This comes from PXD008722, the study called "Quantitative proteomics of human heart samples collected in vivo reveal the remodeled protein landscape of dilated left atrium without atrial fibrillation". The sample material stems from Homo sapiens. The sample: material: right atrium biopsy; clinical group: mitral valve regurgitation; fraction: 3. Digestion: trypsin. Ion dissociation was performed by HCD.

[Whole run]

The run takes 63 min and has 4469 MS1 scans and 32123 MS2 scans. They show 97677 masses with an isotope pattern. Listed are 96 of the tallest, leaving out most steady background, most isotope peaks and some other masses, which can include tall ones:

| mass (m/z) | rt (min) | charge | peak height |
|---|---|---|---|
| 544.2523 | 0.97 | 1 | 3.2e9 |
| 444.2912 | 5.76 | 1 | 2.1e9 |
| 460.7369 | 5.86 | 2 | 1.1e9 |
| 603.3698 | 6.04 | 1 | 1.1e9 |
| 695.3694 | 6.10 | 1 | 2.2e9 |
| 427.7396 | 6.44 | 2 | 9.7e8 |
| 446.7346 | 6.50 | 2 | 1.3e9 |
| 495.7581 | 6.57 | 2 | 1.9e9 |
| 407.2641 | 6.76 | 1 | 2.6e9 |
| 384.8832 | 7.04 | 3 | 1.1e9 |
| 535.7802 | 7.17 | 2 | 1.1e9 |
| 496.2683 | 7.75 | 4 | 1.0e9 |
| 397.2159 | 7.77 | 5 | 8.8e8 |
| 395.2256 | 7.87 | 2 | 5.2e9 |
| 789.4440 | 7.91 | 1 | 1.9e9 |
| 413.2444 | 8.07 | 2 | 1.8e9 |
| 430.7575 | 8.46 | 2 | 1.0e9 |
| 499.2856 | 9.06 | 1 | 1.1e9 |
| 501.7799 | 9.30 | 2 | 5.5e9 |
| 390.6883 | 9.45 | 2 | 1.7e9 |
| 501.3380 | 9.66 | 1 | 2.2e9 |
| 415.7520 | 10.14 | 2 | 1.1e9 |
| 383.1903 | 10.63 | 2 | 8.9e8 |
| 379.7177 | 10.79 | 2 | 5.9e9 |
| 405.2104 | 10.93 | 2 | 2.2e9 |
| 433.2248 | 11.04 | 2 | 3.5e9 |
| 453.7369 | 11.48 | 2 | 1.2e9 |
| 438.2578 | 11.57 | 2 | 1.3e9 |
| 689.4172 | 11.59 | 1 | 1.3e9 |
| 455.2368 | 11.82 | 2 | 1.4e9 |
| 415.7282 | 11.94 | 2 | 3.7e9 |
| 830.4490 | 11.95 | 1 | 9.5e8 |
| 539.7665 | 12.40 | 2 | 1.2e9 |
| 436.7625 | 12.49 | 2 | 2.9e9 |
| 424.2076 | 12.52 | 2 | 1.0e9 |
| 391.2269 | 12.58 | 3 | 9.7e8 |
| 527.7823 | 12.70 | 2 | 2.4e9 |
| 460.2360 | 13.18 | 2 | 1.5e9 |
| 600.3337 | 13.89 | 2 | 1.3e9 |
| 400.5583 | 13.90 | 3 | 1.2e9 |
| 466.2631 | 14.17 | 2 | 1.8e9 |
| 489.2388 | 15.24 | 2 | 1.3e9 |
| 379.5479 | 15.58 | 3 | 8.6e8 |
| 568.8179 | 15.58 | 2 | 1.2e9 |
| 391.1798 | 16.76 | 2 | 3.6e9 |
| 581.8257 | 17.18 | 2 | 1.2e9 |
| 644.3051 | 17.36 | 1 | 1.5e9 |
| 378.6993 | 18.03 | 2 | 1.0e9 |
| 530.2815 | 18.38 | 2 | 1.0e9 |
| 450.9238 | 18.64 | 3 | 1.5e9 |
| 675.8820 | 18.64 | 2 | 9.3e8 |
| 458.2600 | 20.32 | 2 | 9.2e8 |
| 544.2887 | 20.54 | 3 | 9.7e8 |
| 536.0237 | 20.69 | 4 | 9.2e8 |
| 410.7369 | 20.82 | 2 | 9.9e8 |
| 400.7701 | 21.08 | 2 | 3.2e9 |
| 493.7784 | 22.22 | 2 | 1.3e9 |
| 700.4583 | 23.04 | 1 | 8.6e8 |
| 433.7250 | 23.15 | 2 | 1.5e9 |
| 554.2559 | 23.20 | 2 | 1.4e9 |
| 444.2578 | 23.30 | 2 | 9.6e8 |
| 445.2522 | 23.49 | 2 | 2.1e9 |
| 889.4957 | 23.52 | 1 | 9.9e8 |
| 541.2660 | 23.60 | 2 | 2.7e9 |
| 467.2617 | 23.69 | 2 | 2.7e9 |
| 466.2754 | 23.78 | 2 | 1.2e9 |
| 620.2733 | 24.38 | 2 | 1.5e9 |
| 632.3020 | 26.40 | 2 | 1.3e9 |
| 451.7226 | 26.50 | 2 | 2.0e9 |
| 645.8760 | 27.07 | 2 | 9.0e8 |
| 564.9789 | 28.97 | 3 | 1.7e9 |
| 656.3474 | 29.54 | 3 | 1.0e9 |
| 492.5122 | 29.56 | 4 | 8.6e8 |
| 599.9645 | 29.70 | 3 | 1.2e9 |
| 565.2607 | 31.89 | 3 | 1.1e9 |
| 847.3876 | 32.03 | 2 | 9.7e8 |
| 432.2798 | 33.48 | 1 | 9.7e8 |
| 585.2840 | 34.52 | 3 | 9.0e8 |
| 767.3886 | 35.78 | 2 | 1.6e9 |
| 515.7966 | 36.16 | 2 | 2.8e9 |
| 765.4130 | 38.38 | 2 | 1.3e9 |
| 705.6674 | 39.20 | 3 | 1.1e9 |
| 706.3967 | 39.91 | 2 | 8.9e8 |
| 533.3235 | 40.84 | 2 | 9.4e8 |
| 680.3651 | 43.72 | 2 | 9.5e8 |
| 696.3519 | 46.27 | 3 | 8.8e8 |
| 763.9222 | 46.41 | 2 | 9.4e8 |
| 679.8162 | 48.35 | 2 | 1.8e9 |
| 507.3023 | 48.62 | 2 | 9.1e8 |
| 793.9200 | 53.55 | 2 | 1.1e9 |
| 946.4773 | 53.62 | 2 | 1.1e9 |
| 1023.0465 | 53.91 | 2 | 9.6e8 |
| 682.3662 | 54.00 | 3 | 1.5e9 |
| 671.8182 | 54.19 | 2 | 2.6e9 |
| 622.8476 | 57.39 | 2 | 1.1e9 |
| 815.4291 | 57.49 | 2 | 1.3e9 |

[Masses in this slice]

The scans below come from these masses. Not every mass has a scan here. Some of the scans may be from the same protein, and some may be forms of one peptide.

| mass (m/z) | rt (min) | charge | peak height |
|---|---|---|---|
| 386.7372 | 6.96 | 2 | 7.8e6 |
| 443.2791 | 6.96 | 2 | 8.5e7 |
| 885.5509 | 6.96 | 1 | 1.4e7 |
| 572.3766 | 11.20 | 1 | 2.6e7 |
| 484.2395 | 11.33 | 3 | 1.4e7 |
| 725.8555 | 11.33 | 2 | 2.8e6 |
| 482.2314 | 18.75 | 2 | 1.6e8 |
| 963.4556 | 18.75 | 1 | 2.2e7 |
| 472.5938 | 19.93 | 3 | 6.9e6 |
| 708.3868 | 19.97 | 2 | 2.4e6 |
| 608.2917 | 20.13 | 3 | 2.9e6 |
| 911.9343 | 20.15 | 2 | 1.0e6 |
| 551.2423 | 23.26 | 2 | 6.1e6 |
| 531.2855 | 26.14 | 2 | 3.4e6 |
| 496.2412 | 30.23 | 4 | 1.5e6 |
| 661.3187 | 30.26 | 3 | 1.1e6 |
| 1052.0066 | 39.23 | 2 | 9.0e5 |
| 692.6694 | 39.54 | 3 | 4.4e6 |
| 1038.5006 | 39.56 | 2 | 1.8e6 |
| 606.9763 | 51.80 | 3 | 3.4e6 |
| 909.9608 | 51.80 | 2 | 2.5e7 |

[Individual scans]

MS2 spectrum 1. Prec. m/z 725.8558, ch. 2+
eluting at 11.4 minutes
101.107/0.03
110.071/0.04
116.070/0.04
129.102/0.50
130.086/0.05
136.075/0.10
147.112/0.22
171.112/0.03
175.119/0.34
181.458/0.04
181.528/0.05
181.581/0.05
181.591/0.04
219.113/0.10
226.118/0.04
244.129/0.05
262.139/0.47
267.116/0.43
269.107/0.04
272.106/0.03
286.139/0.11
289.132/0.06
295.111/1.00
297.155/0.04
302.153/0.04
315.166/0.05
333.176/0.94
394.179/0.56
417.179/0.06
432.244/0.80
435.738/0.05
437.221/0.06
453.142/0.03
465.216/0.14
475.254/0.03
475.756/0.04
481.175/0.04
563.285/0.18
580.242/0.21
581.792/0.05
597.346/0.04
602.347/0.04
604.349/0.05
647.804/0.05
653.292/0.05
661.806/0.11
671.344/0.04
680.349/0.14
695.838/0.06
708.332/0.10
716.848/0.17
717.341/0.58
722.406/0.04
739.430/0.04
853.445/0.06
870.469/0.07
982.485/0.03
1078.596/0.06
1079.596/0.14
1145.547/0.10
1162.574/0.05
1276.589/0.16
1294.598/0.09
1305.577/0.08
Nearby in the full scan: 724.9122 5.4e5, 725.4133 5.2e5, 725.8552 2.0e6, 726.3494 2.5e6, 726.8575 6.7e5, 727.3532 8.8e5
Identified fragments:
- 175.119: y(1) +R
- 739.430: y(6)
- 870.469: y(7) +M
- 435.738: y(7)(2+)
- 1162.574: y(9) +YE
- 581.792: y(9)(2+)
- 661.806: y(10)(2+) +C(cam)
- 289.132: b(2) +KC(cam)
- 1276.589: b(10)
- 722.406: y(6)-17
- 853.445: y(7)-17
- 982.485: y(8)-17
- 1145.547: y(9)-17
- 1305.577: y(10)-17
- 653.292: y(10)-17(2+)
- 272.106: b(2)-17
- 101.107: a(1)
- 716.848: p-18(2+)
- 717.341: p-17(2+)
- 453.142: internal C(cam)YE
- 110.071: immonium H
- 136.075: immonium Y
Top candidate: KC(cam)YEMASHLRR (confidence 0.99)

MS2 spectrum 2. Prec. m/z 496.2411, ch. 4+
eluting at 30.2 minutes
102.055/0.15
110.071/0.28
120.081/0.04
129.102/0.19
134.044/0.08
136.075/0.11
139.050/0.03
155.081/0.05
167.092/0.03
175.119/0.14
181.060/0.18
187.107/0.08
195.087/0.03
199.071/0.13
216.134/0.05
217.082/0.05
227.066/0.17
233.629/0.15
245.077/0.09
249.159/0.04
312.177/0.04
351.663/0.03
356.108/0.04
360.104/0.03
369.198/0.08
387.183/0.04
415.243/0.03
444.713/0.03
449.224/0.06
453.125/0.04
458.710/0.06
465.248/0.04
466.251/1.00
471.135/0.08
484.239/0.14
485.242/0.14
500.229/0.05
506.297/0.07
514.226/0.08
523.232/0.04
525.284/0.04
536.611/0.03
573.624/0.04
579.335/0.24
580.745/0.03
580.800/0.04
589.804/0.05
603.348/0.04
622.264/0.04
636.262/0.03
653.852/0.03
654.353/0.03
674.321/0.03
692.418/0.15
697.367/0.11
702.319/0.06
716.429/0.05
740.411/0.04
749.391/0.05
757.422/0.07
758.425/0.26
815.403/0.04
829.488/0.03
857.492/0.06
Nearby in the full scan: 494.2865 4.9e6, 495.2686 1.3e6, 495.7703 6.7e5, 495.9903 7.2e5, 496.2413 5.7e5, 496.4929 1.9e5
Identified fragments:
- 175.119: y(1) +R
- 312.177: y(2) +H
- 369.198: y(3) +G
- 466.251: y(4) +P
- 233.629: y(4)(2+)
- 579.335: y(5) +L
- 692.418: y(6) +L
- 415.243: y(7)(2+) +H
- 525.284: y(9)(2+) +YG
- 589.804: y(10)(2+) +E
- 653.852: y(11)(2+) +K
- 697.367: y(12)(2+) +S
- 465.248: y(12)(3+)
- 536.611: y(14)(3+) +DV
- 245.077: b(2) +ED
- 449.224: y(4)-17
- 580.800: y(10)-18(2+)
- 227.066: b(2)-18
- 356.108: b(3)-18
- 471.135: b(4)-18
- 636.262: b(11)-18(2+)
- 102.055: a(1)
- 217.082: a(2)
- 155.081: internal PG
- 167.092: internal GH-28
- 187.107: internal VS
- 195.087: internal GH
- 216.134: internal SK
- 360.104: internal DED
- 110.071: immonium H
- 136.075: immonium Y
- 654.353: y(11)(2+)+i
Top candidate: EDEDVSKEYGHLLPGHR via the M+1 peak (confidence 0.99)

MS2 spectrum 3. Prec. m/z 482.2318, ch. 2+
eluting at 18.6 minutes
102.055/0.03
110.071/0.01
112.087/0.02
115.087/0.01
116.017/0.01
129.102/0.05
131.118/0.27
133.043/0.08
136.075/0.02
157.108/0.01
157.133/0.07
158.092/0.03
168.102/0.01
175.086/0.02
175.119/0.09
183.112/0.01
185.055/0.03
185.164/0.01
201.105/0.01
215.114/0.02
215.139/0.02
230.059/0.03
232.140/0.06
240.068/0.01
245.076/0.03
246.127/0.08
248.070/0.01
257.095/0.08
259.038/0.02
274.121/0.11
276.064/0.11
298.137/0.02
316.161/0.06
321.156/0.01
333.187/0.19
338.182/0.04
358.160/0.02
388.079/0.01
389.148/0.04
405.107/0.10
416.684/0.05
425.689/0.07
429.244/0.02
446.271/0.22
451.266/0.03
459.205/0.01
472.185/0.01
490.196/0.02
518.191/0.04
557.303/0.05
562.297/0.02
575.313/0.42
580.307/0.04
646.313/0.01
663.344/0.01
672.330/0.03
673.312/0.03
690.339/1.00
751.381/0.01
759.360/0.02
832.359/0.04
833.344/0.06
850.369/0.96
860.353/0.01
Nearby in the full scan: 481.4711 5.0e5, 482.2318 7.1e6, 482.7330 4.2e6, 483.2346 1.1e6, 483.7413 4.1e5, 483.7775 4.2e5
Identified fragments:
- 175.119: y(1) +R
- 232.140: y(2) +G
- 333.187: y(3) +T
- 446.271: y(4) +I
- 575.313: y(5) +E
- 690.339: y(6) +D
- 850.369: y(7) +C(cam)
- 425.689: y(7)(2+)
- 274.121: b(2) +IC(cam)
- 389.148: b(3) +D
- 518.191: b(4) +E
- 157.108: y(1)-18
- 158.092: y(1)-17
- 215.114: y(2)-17
- 316.161: y(3)-17
- 429.244: y(4)-17
- 557.303: y(5)-18
- 672.330: y(6)-18
- 673.312: y(6)-17
- 832.359: y(7)-18
- 833.344: y(7)-17
- 416.684: y(7)-18(2+)
- 246.127: a(2)
- 490.196: a(4)
- 215.139: internal IT
- 245.076: internal DE
- 248.070: internal C(cam)D-28
- 276.064: internal C(cam)D
- 358.160: internal DEI
- 405.107: internal C(cam)DE
- 459.205: internal DEIT
- 102.055: immonium E
- 112.087: immonium R-17
- 133.043: immonium C(cam)
Top candidate: IC(cam)DEITGR (confidence 0.99)

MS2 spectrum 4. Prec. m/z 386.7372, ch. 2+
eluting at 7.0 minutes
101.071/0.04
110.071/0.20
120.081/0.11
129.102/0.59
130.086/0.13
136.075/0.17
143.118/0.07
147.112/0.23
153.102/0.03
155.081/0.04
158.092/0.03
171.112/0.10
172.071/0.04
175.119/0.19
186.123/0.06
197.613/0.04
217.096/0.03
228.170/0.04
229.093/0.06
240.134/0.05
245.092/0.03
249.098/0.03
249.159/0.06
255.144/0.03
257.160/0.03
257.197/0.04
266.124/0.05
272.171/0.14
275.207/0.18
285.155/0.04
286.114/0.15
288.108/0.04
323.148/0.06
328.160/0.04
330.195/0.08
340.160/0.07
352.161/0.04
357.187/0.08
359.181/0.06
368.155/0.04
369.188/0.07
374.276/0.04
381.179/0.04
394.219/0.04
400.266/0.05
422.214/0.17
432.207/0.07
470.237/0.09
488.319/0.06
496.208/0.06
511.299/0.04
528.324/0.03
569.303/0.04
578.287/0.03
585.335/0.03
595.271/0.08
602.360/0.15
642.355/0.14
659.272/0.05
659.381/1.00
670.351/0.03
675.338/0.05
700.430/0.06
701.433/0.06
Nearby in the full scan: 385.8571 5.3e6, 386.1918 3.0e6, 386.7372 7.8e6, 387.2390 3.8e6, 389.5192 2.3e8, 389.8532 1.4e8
Identified fragments:
- 147.112: y(1) +K
- 275.207: y(2) +K
- 374.276: y(3) +V
- 488.319: y(4) +N
- 602.360: y(5) +N
- 659.381: y(6) +G
- 330.195: y(6)(2+)
- 171.112: b(2) +IG
- 285.155: b(3) +N
- 129.102: y(1)-18
- 130.086: y(1)-17
- 257.197: y(2)-18
- 585.335: y(5)-17
- 642.355: y(6)-17
- 153.102: b(2)-18
- 143.118: a(2)
- 257.160: a(3)
- 286.114: internal GNN
- 328.160: internal NNV
Top candidate: IGNNVKK (confidence 0.99)

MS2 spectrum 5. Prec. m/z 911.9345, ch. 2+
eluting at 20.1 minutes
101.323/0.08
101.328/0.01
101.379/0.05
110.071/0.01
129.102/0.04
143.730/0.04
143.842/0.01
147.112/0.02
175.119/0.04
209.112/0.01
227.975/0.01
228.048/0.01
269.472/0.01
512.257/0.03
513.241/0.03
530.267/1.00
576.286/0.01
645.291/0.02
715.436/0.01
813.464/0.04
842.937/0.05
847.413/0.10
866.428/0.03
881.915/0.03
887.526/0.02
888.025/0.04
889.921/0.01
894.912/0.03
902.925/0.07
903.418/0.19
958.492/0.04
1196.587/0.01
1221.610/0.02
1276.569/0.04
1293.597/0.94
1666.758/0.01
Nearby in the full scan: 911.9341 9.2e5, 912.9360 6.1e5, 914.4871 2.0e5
Identified fragments:
- 175.119: y(1) +R
- 530.267: y(5)
- 645.291: y(6) +D
- 576.286: y(10)(2+)
- 1293.597: b(11)
- 512.257: y(5)-18
- 513.241: y(5)-17
- 847.413: y(15)-18(2+)
- 1276.569: b(11)-17
- 902.925: p-18(2+)
- 903.418: p-17(2+)
- 110.071: immonium H
Top candidate: (pyro)-QSTIVC(cam)HNRVDPNGSR (confidence 0.90)

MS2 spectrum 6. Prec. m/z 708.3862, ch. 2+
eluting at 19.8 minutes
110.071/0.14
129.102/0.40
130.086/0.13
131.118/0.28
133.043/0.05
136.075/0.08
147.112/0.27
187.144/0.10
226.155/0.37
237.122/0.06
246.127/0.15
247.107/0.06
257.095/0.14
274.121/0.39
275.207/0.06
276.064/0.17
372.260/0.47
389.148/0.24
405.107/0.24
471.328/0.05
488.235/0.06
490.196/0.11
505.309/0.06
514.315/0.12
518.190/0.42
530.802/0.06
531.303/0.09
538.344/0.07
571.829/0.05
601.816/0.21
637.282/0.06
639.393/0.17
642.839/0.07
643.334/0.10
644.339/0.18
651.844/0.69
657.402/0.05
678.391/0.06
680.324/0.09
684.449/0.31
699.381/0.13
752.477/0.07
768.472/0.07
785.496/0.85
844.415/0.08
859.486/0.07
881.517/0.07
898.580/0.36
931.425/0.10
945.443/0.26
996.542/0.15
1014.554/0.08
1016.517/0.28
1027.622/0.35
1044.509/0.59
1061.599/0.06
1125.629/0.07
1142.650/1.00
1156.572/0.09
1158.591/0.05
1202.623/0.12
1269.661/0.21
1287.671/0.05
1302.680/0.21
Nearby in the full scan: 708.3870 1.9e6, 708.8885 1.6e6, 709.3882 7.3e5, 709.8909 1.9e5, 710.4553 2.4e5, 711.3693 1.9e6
Against scan 3, the neutral mass is about 452.31 Da heavier. The peaks in common include scan 3's b(2), b(3) and b(4). Shifted by that mass: scan 3's y(2) to 684.449 (y(6) here), y(3) to 785.496 (y(7) here), y(4) to 898.580 (y(8) here), y(5) to 1027.622 (y(9) here), y(6) to 1142.650 (y(10) here).
Identified fragments:
- 147.112: y(1) +K
- 275.207: y(2) +K
- 372.260: y(3) +P
- 471.328: y(4) +V
- 684.449: y(6) +GR
- 785.496: y(7) +T
- 898.580: y(8) +I
- 1027.622: y(9) +E
- 514.315: y(9)(2+)
- 1142.650: y(10) +D
- 571.829: y(10)(2+)
- 1302.680: y(11) +C(cam)
- 651.844: y(11)(2+)
- 274.121: b(2) +IC(cam)
- 389.148: b(3) +D
- 518.190: b(4) +E
- 945.443: b(8)
- 1044.509: b(9) +V
- 1269.661: b(11) +PK
- 129.102: y(1)-18
- 130.086: y(1)-17
- 768.472: y(7)-17
- 505.309: y(9)-18(2+)
- 1125.629: y(10)-17
- 642.839: y(11)-18(2+)
- 643.334: y(11)-17(2+)
- 246.127: a(2)
- 490.196: a(4)
- 1016.517: a(9)
- 699.381: p-18(2+)
- 226.155: internal PK
- 276.064: internal C(cam)D
- 405.107: internal C(cam)DE
- 133.043: immonium C(cam)
Top candidate: IC(cam)DEITGRVPKK (confidence 0.99)

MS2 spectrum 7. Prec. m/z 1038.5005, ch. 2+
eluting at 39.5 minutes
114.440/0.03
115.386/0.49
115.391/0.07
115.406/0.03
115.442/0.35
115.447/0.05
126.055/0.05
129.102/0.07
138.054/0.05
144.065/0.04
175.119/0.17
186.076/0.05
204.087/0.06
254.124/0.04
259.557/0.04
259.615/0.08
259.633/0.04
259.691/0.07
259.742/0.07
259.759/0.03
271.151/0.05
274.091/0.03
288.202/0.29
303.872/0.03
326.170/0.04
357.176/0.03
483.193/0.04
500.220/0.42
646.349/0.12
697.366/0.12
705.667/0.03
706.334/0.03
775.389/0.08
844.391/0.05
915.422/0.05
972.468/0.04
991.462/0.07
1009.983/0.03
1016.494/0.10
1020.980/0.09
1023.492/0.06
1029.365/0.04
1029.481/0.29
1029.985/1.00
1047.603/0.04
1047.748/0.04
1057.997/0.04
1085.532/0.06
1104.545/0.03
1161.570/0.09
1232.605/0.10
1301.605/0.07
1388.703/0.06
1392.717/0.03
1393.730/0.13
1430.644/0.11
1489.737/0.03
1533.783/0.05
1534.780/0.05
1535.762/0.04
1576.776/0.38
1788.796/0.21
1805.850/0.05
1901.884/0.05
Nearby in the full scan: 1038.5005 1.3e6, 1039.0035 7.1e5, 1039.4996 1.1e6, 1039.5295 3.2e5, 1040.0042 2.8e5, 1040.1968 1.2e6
Identified fragments:
- 175.119: y(1) +R
- 288.202: y(2) +L
- 646.349: y(6)
- 775.389: y(7) +E
- 991.462: y(9) +SE
- 1104.545: y(10) +L
- 1161.570: y(11) +G
- 1232.605: y(12) +A
- 1388.703: y(14) +GV
- 1489.737: y(15) +T
- 1576.776: y(16) +S
- 1805.850: y(18) +NN(deam)
- 271.151: b(2) +NR
- 500.220: b(4) +NN(deam)
- 844.391: b(8)
- 915.422: b(9) +A
- 1085.532: b(11) +GL
- 1301.605: b(13) +SE
- 1430.644: b(14) +E
- 1788.796: b(18)
- 1901.884: b(19) +L
- 254.124: b(2)-17
- 483.193: b(4)-17
- 1029.481: p-18(2+)
- 1029.985: p-17(2+)
Top candidate: NRNN(deam)STGVAGLSEEASAELR (confidence 0.98)

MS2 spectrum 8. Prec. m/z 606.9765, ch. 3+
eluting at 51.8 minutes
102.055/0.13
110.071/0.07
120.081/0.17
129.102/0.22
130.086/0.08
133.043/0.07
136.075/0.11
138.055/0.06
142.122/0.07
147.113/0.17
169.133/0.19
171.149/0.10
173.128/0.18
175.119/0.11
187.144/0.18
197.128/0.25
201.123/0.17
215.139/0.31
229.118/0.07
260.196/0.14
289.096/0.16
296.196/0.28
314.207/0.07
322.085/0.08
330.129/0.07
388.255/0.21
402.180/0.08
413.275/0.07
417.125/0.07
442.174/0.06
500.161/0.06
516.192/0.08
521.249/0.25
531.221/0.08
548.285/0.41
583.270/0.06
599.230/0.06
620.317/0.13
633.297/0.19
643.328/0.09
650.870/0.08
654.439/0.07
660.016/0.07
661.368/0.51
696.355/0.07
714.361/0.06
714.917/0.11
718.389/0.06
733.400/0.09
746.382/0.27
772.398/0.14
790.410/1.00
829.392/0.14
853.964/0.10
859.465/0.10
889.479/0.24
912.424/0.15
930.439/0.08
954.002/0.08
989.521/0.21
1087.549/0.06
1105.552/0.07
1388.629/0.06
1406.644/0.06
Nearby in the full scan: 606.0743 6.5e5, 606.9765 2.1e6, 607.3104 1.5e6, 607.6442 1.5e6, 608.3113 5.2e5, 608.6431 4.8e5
Identified fragments:
- 147.113: y(1) +K
- 260.196: y(2) +L
- 388.255: y(4) +GA
- 548.285: y(5) +C(cam)
- 661.368: y(6) +L
- 790.410: y(7) +E
- 889.479: y(8) +V
- 1105.552: y(10) +DT
- 1406.644: y(13) +DDA
- 215.139: b(2) +IT
- 314.207: b(3) +V
- 413.275: b(4) +V
- 643.328: b(6) +DD
- 714.361: b(7) +A
- 829.392: b(8) +D
- 930.439: b(9) +T
- 129.102: y(1)-18
- 130.086: y(1)-17
- 772.398: y(7)-18
- 1087.549: y(10)-18
- 1388.629: y(13)-18
- 197.128: b(2)-18
- 296.196: b(3)-18
- 696.355: b(7)-18
- 912.424: b(9)-18
- 187.144: a(2)
- 173.128: internal TV-28
- 201.123: internal TV
- 229.118: internal VE
- 289.096: internal C(cam)GA
- 330.129: internal VDD
- 402.180: internal LC(cam)GA
- 417.125: internal DDAD
- 102.055: immonium E
- 133.043: immonium C(cam)
Top candidate: ITVVDDADTVELC(cam)GALK (confidence 0.99)

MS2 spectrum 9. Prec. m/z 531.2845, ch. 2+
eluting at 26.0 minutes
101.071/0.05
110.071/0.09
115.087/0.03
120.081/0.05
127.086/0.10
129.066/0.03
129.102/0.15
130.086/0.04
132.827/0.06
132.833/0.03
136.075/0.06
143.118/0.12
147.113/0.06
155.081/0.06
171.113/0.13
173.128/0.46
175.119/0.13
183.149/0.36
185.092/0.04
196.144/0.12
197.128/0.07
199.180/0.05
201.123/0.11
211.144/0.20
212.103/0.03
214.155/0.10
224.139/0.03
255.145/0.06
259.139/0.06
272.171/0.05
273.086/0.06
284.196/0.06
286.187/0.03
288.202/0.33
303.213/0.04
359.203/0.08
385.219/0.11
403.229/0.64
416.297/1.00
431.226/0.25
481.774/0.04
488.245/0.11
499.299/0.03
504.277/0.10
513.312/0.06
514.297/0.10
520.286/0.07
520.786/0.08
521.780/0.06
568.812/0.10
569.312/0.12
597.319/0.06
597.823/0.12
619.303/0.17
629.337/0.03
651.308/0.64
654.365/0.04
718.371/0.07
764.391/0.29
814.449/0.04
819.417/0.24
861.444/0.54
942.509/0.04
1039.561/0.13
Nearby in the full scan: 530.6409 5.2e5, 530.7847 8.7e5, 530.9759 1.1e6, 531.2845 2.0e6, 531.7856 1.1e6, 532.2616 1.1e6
Identified fragments:
- 175.119: y(1) +R
- 272.171: y(2) +P
- 359.203: y(3) +S
- 488.245: y(4) +E
- 651.308: y(5) +Y
- 764.391: y(6) +L
- 861.444: y(7) +P
- 431.226: y(7)(2+)
- 201.123: b(2) +TV
- 255.145: y(2)-17
- 942.509: y(8)-18
- 173.128: a(2)
- 136.075: immonium Y
Top candidate: TVPLYESPR (confidence 0.99)
Probable co-eluting peptide: AVLLGPPGAGKGTQAPR (3+), giving b(2) 171.113, b(3) 284.196, y(6) 629.337, y(8) 814.449, y(11) 1039.561

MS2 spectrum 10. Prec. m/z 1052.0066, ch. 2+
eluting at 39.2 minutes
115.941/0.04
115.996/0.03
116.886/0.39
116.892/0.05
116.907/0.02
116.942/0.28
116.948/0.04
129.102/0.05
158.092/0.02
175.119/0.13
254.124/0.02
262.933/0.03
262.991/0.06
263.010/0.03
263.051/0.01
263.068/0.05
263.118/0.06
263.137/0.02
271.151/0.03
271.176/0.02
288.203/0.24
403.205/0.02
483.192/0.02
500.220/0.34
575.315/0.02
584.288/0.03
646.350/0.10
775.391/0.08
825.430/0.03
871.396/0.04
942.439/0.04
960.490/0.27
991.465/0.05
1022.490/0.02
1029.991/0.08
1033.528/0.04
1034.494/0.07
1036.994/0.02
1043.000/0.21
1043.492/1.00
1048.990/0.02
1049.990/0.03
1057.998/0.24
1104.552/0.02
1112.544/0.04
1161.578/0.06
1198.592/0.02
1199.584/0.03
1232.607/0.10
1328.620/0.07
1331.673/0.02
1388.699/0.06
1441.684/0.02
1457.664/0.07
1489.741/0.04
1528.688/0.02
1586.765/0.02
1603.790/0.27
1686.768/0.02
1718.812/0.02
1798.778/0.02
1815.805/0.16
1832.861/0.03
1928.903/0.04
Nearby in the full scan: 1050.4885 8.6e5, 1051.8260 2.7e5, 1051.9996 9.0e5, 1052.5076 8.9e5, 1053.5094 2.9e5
Relative to scan 7, the neutral mass is about 27.01 Da heavier. The peaks in common include that scan's y(6), y(7), y(9), y(10), y(11), y(12), y(14) and y(15). Shifted by that mass: that scan's b(8) to 871.396, b(9) to 942.439, b(11) to 1112.544, b(13) to 1328.620, b(14) to 1457.664.
Identified fragments:
- 175.119: y(1) +R
- 288.203: y(2) +L
- 575.315: y(5) +SAE
- 646.350: y(6) +A
- 775.391: y(7) +E
- 991.465: y(9) +SE
- 1104.552: y(10) +L
- 1161.578: y(11) +G
- 1232.607: y(12) +A
- 1331.673: y(13) +V
- 1388.699: y(14) +G
- 1489.741: y(15) +T
- 1718.812: y(17) +NS(fo)
- 1832.861: y(18) +N
- 271.151: b(2) +NR
- 871.396: b(8)
- 942.439: b(9) +A
- 1112.544: b(11) +GL
- 1199.584: b(12) +S
- 1328.620: b(13) +E
- 1457.664: b(14) +E
- 1528.688: b(15) +A
- 1686.768: b(17) +SA
- 1815.805: b(18) +E
- 1928.903: b(19) +L
- 158.092: y(1)-17
- 271.176: y(2)-17
- 1586.765: y(16)-18
- 254.124: b(2)-17
- 1798.778: b(18)-17
- 1043.000: p-18(2+)
- 1043.492: p-17(2+)
- 500.220: internal RNNS(fo)
Top candidate: NRNNS(fo)TGVAGLSEEASAELR (confidence 0.80) or NRNS(fo)NTGVAGLSEEASAELR (confidence 0.10)
These differ by one swap of neighbours.

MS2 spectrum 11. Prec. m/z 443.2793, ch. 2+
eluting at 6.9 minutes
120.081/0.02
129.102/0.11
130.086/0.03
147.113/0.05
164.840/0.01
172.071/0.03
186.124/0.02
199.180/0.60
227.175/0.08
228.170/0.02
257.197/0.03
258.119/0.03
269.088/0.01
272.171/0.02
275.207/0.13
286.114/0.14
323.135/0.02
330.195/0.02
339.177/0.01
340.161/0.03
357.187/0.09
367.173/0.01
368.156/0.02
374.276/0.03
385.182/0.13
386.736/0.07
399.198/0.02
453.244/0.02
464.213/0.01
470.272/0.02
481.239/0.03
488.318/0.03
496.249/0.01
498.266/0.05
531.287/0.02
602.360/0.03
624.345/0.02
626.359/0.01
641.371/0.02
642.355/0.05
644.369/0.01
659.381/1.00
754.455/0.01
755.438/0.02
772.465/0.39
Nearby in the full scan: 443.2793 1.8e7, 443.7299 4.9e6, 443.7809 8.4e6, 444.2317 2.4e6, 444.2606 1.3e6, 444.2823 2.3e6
Compared with scan 4, this peptide measures about 113.08 Da heavier. The two peak together, so the shorter may have broken off the longer in the ion source. The peaks in common include that scan's y(1), y(2), y(3), y(4), y(5), y(6) and y(6)(2+).
Identified fragments:
- 147.113: y(1) +K
- 275.207: y(2) +K
- 374.276: y(3) +V
- 488.318: y(4) +N
- 602.360: y(5) +N
- 659.381: y(6) +G
- 330.195: y(6)(2+)
- 772.465: y(7) +I
- 386.736: y(7)(2+)
- 227.175: b(2) +II
- 129.102: y(1)-18
- 130.086: y(1)-17
- 257.197: y(2)-18
- 642.355: y(6)-17
- 755.438: y(7)-17
- 199.180: a(2)
- 172.071: internal GN
- 228.170: internal VK
- 286.114: internal GNN
- 385.182: internal GNNV
- 399.198: internal IGNN
Top candidate: IIGNNVKK (confidence 0.99)

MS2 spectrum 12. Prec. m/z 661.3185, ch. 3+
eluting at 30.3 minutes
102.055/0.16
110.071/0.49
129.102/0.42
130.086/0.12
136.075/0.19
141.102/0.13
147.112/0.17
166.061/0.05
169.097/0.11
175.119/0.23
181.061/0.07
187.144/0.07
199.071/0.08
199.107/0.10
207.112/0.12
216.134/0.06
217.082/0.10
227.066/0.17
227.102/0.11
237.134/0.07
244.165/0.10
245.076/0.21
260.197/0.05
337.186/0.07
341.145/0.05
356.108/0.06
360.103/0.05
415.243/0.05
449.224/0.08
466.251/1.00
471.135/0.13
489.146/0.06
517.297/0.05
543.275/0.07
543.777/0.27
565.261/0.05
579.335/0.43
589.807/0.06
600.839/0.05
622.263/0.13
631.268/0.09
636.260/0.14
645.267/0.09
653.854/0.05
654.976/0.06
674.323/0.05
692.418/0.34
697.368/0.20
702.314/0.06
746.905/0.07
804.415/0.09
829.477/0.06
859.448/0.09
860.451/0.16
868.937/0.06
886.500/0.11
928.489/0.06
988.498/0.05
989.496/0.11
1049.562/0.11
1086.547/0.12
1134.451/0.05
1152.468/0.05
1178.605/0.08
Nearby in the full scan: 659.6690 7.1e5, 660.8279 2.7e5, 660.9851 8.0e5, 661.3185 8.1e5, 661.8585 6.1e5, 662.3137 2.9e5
Identified fragments:
- 175.119: y(1) +R
- 466.251: y(4) +PGH
- 579.335: y(5) +L
- 692.418: y(6) +L
- 829.477: y(7) +H
- 415.243: y(7)(2+)
- 886.500: y(8) +G
- 1049.562: y(9) +Y
- 1178.605: y(10) +E
- 589.807: y(10)(2+)
- 653.854: y(11)(2+) +K
- 697.368: y(12)(2+) +S
- 746.905: y(13)(2+) +V
- 804.415: y(14)(2+) +D
- 868.937: y(15)(2+) +E
- 245.076: b(2) +ED
- 489.146: b(4) +ED
- 1152.468: b(10)
- 645.267: b(11)(2+) +H
- 449.224: y(4)-17
- 227.066: b(2)-18
- 356.108: b(3)-18
- 471.135: b(4)-18
- 1134.451: b(10)-18
- 636.260: b(11)-18(2+)
- 102.055: a(1)
- 217.082: a(2)
- 654.976: p-18(3+)
- 216.134: internal SK
- 360.103: internal DED
- 110.071: immonium H
- 136.075: immonium Y
Top candidate: EDEDVSKEYGHLLPGHR via the M+1 peak (confidence 0.99)

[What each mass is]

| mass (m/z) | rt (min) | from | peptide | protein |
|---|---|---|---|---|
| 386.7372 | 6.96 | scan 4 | IGNNVKK | GPD1L |
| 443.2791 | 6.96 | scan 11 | IIGNNVKK | GPD1L |
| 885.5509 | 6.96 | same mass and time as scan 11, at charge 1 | IIGNNVKK | GPD1L |
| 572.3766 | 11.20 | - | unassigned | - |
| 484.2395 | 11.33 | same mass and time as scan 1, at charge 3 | KC(cam)YEMASHLRR | PFN1 |
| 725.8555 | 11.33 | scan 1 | KC(cam)YEMASHLRR | PFN1 |
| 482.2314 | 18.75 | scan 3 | IC(cam)DEITGR | GPD1L |
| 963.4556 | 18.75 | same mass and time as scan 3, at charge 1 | IC(cam)DEITGR | GPD1L |
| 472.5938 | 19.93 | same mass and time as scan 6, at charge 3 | IC(cam)DEITGRVPKK | GPD1L |
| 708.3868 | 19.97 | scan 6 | IC(cam)DEITGRVPKK | GPD1L |
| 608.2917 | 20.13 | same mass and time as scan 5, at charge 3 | (pyro)-QSTIVC(cam)HNRVDPNGSR | DDB1 |
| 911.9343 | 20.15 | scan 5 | (pyro)-QSTIVC(cam)HNRVDPNGSR | DDB1 |
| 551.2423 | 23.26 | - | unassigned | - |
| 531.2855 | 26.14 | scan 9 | TVPLYESPR | DDB1 |
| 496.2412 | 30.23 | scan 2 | EDEDVSKEYGHLLPGHR via the M+1 peak | HRC |
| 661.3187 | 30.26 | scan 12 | EDEDVSKEYGHLLPGHR via the M+1 peak | HRC |
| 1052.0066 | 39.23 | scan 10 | NRNNS(fo)TGVAGLSEEASAELR (uncertain) | HRC, if the peptide is right |
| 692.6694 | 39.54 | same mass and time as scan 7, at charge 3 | NRNN(deam)STGVAGLSEEASAELR | HRC |
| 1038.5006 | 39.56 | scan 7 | NRNN(deam)STGVAGLSEEASAELR | HRC |
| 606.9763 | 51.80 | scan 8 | ITVVDDADTVELC(cam)GALK | GPD1L |
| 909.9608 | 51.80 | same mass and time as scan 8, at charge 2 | ITVVDDADTVELC(cam)GALK | GPD1L |

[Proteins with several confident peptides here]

- Scans 2, 7 and 12: 2 peptides of Sarcoplasmic reticulum histidine-rich calcium-binding protein (HRC, P23327). These scans cover residues 39-58 and 91-107 of its 699 residues. Scan 10 may belong here too.
- Scans 3, 4, 6, 8 and 11: 5 peptides of Glycerol-3-phosphate dehydrogenase 1-like protein (GPD1L, Q8N335). These scans cover residues 23-30, 103-114 and 190-206 of its 351 residues.
- Scans 5 and 9: 2 peptides of DNA damage-binding protein 1 (DDB1, Q16531). These scans cover residues 255-270 and 714-722 of its 1140 residues.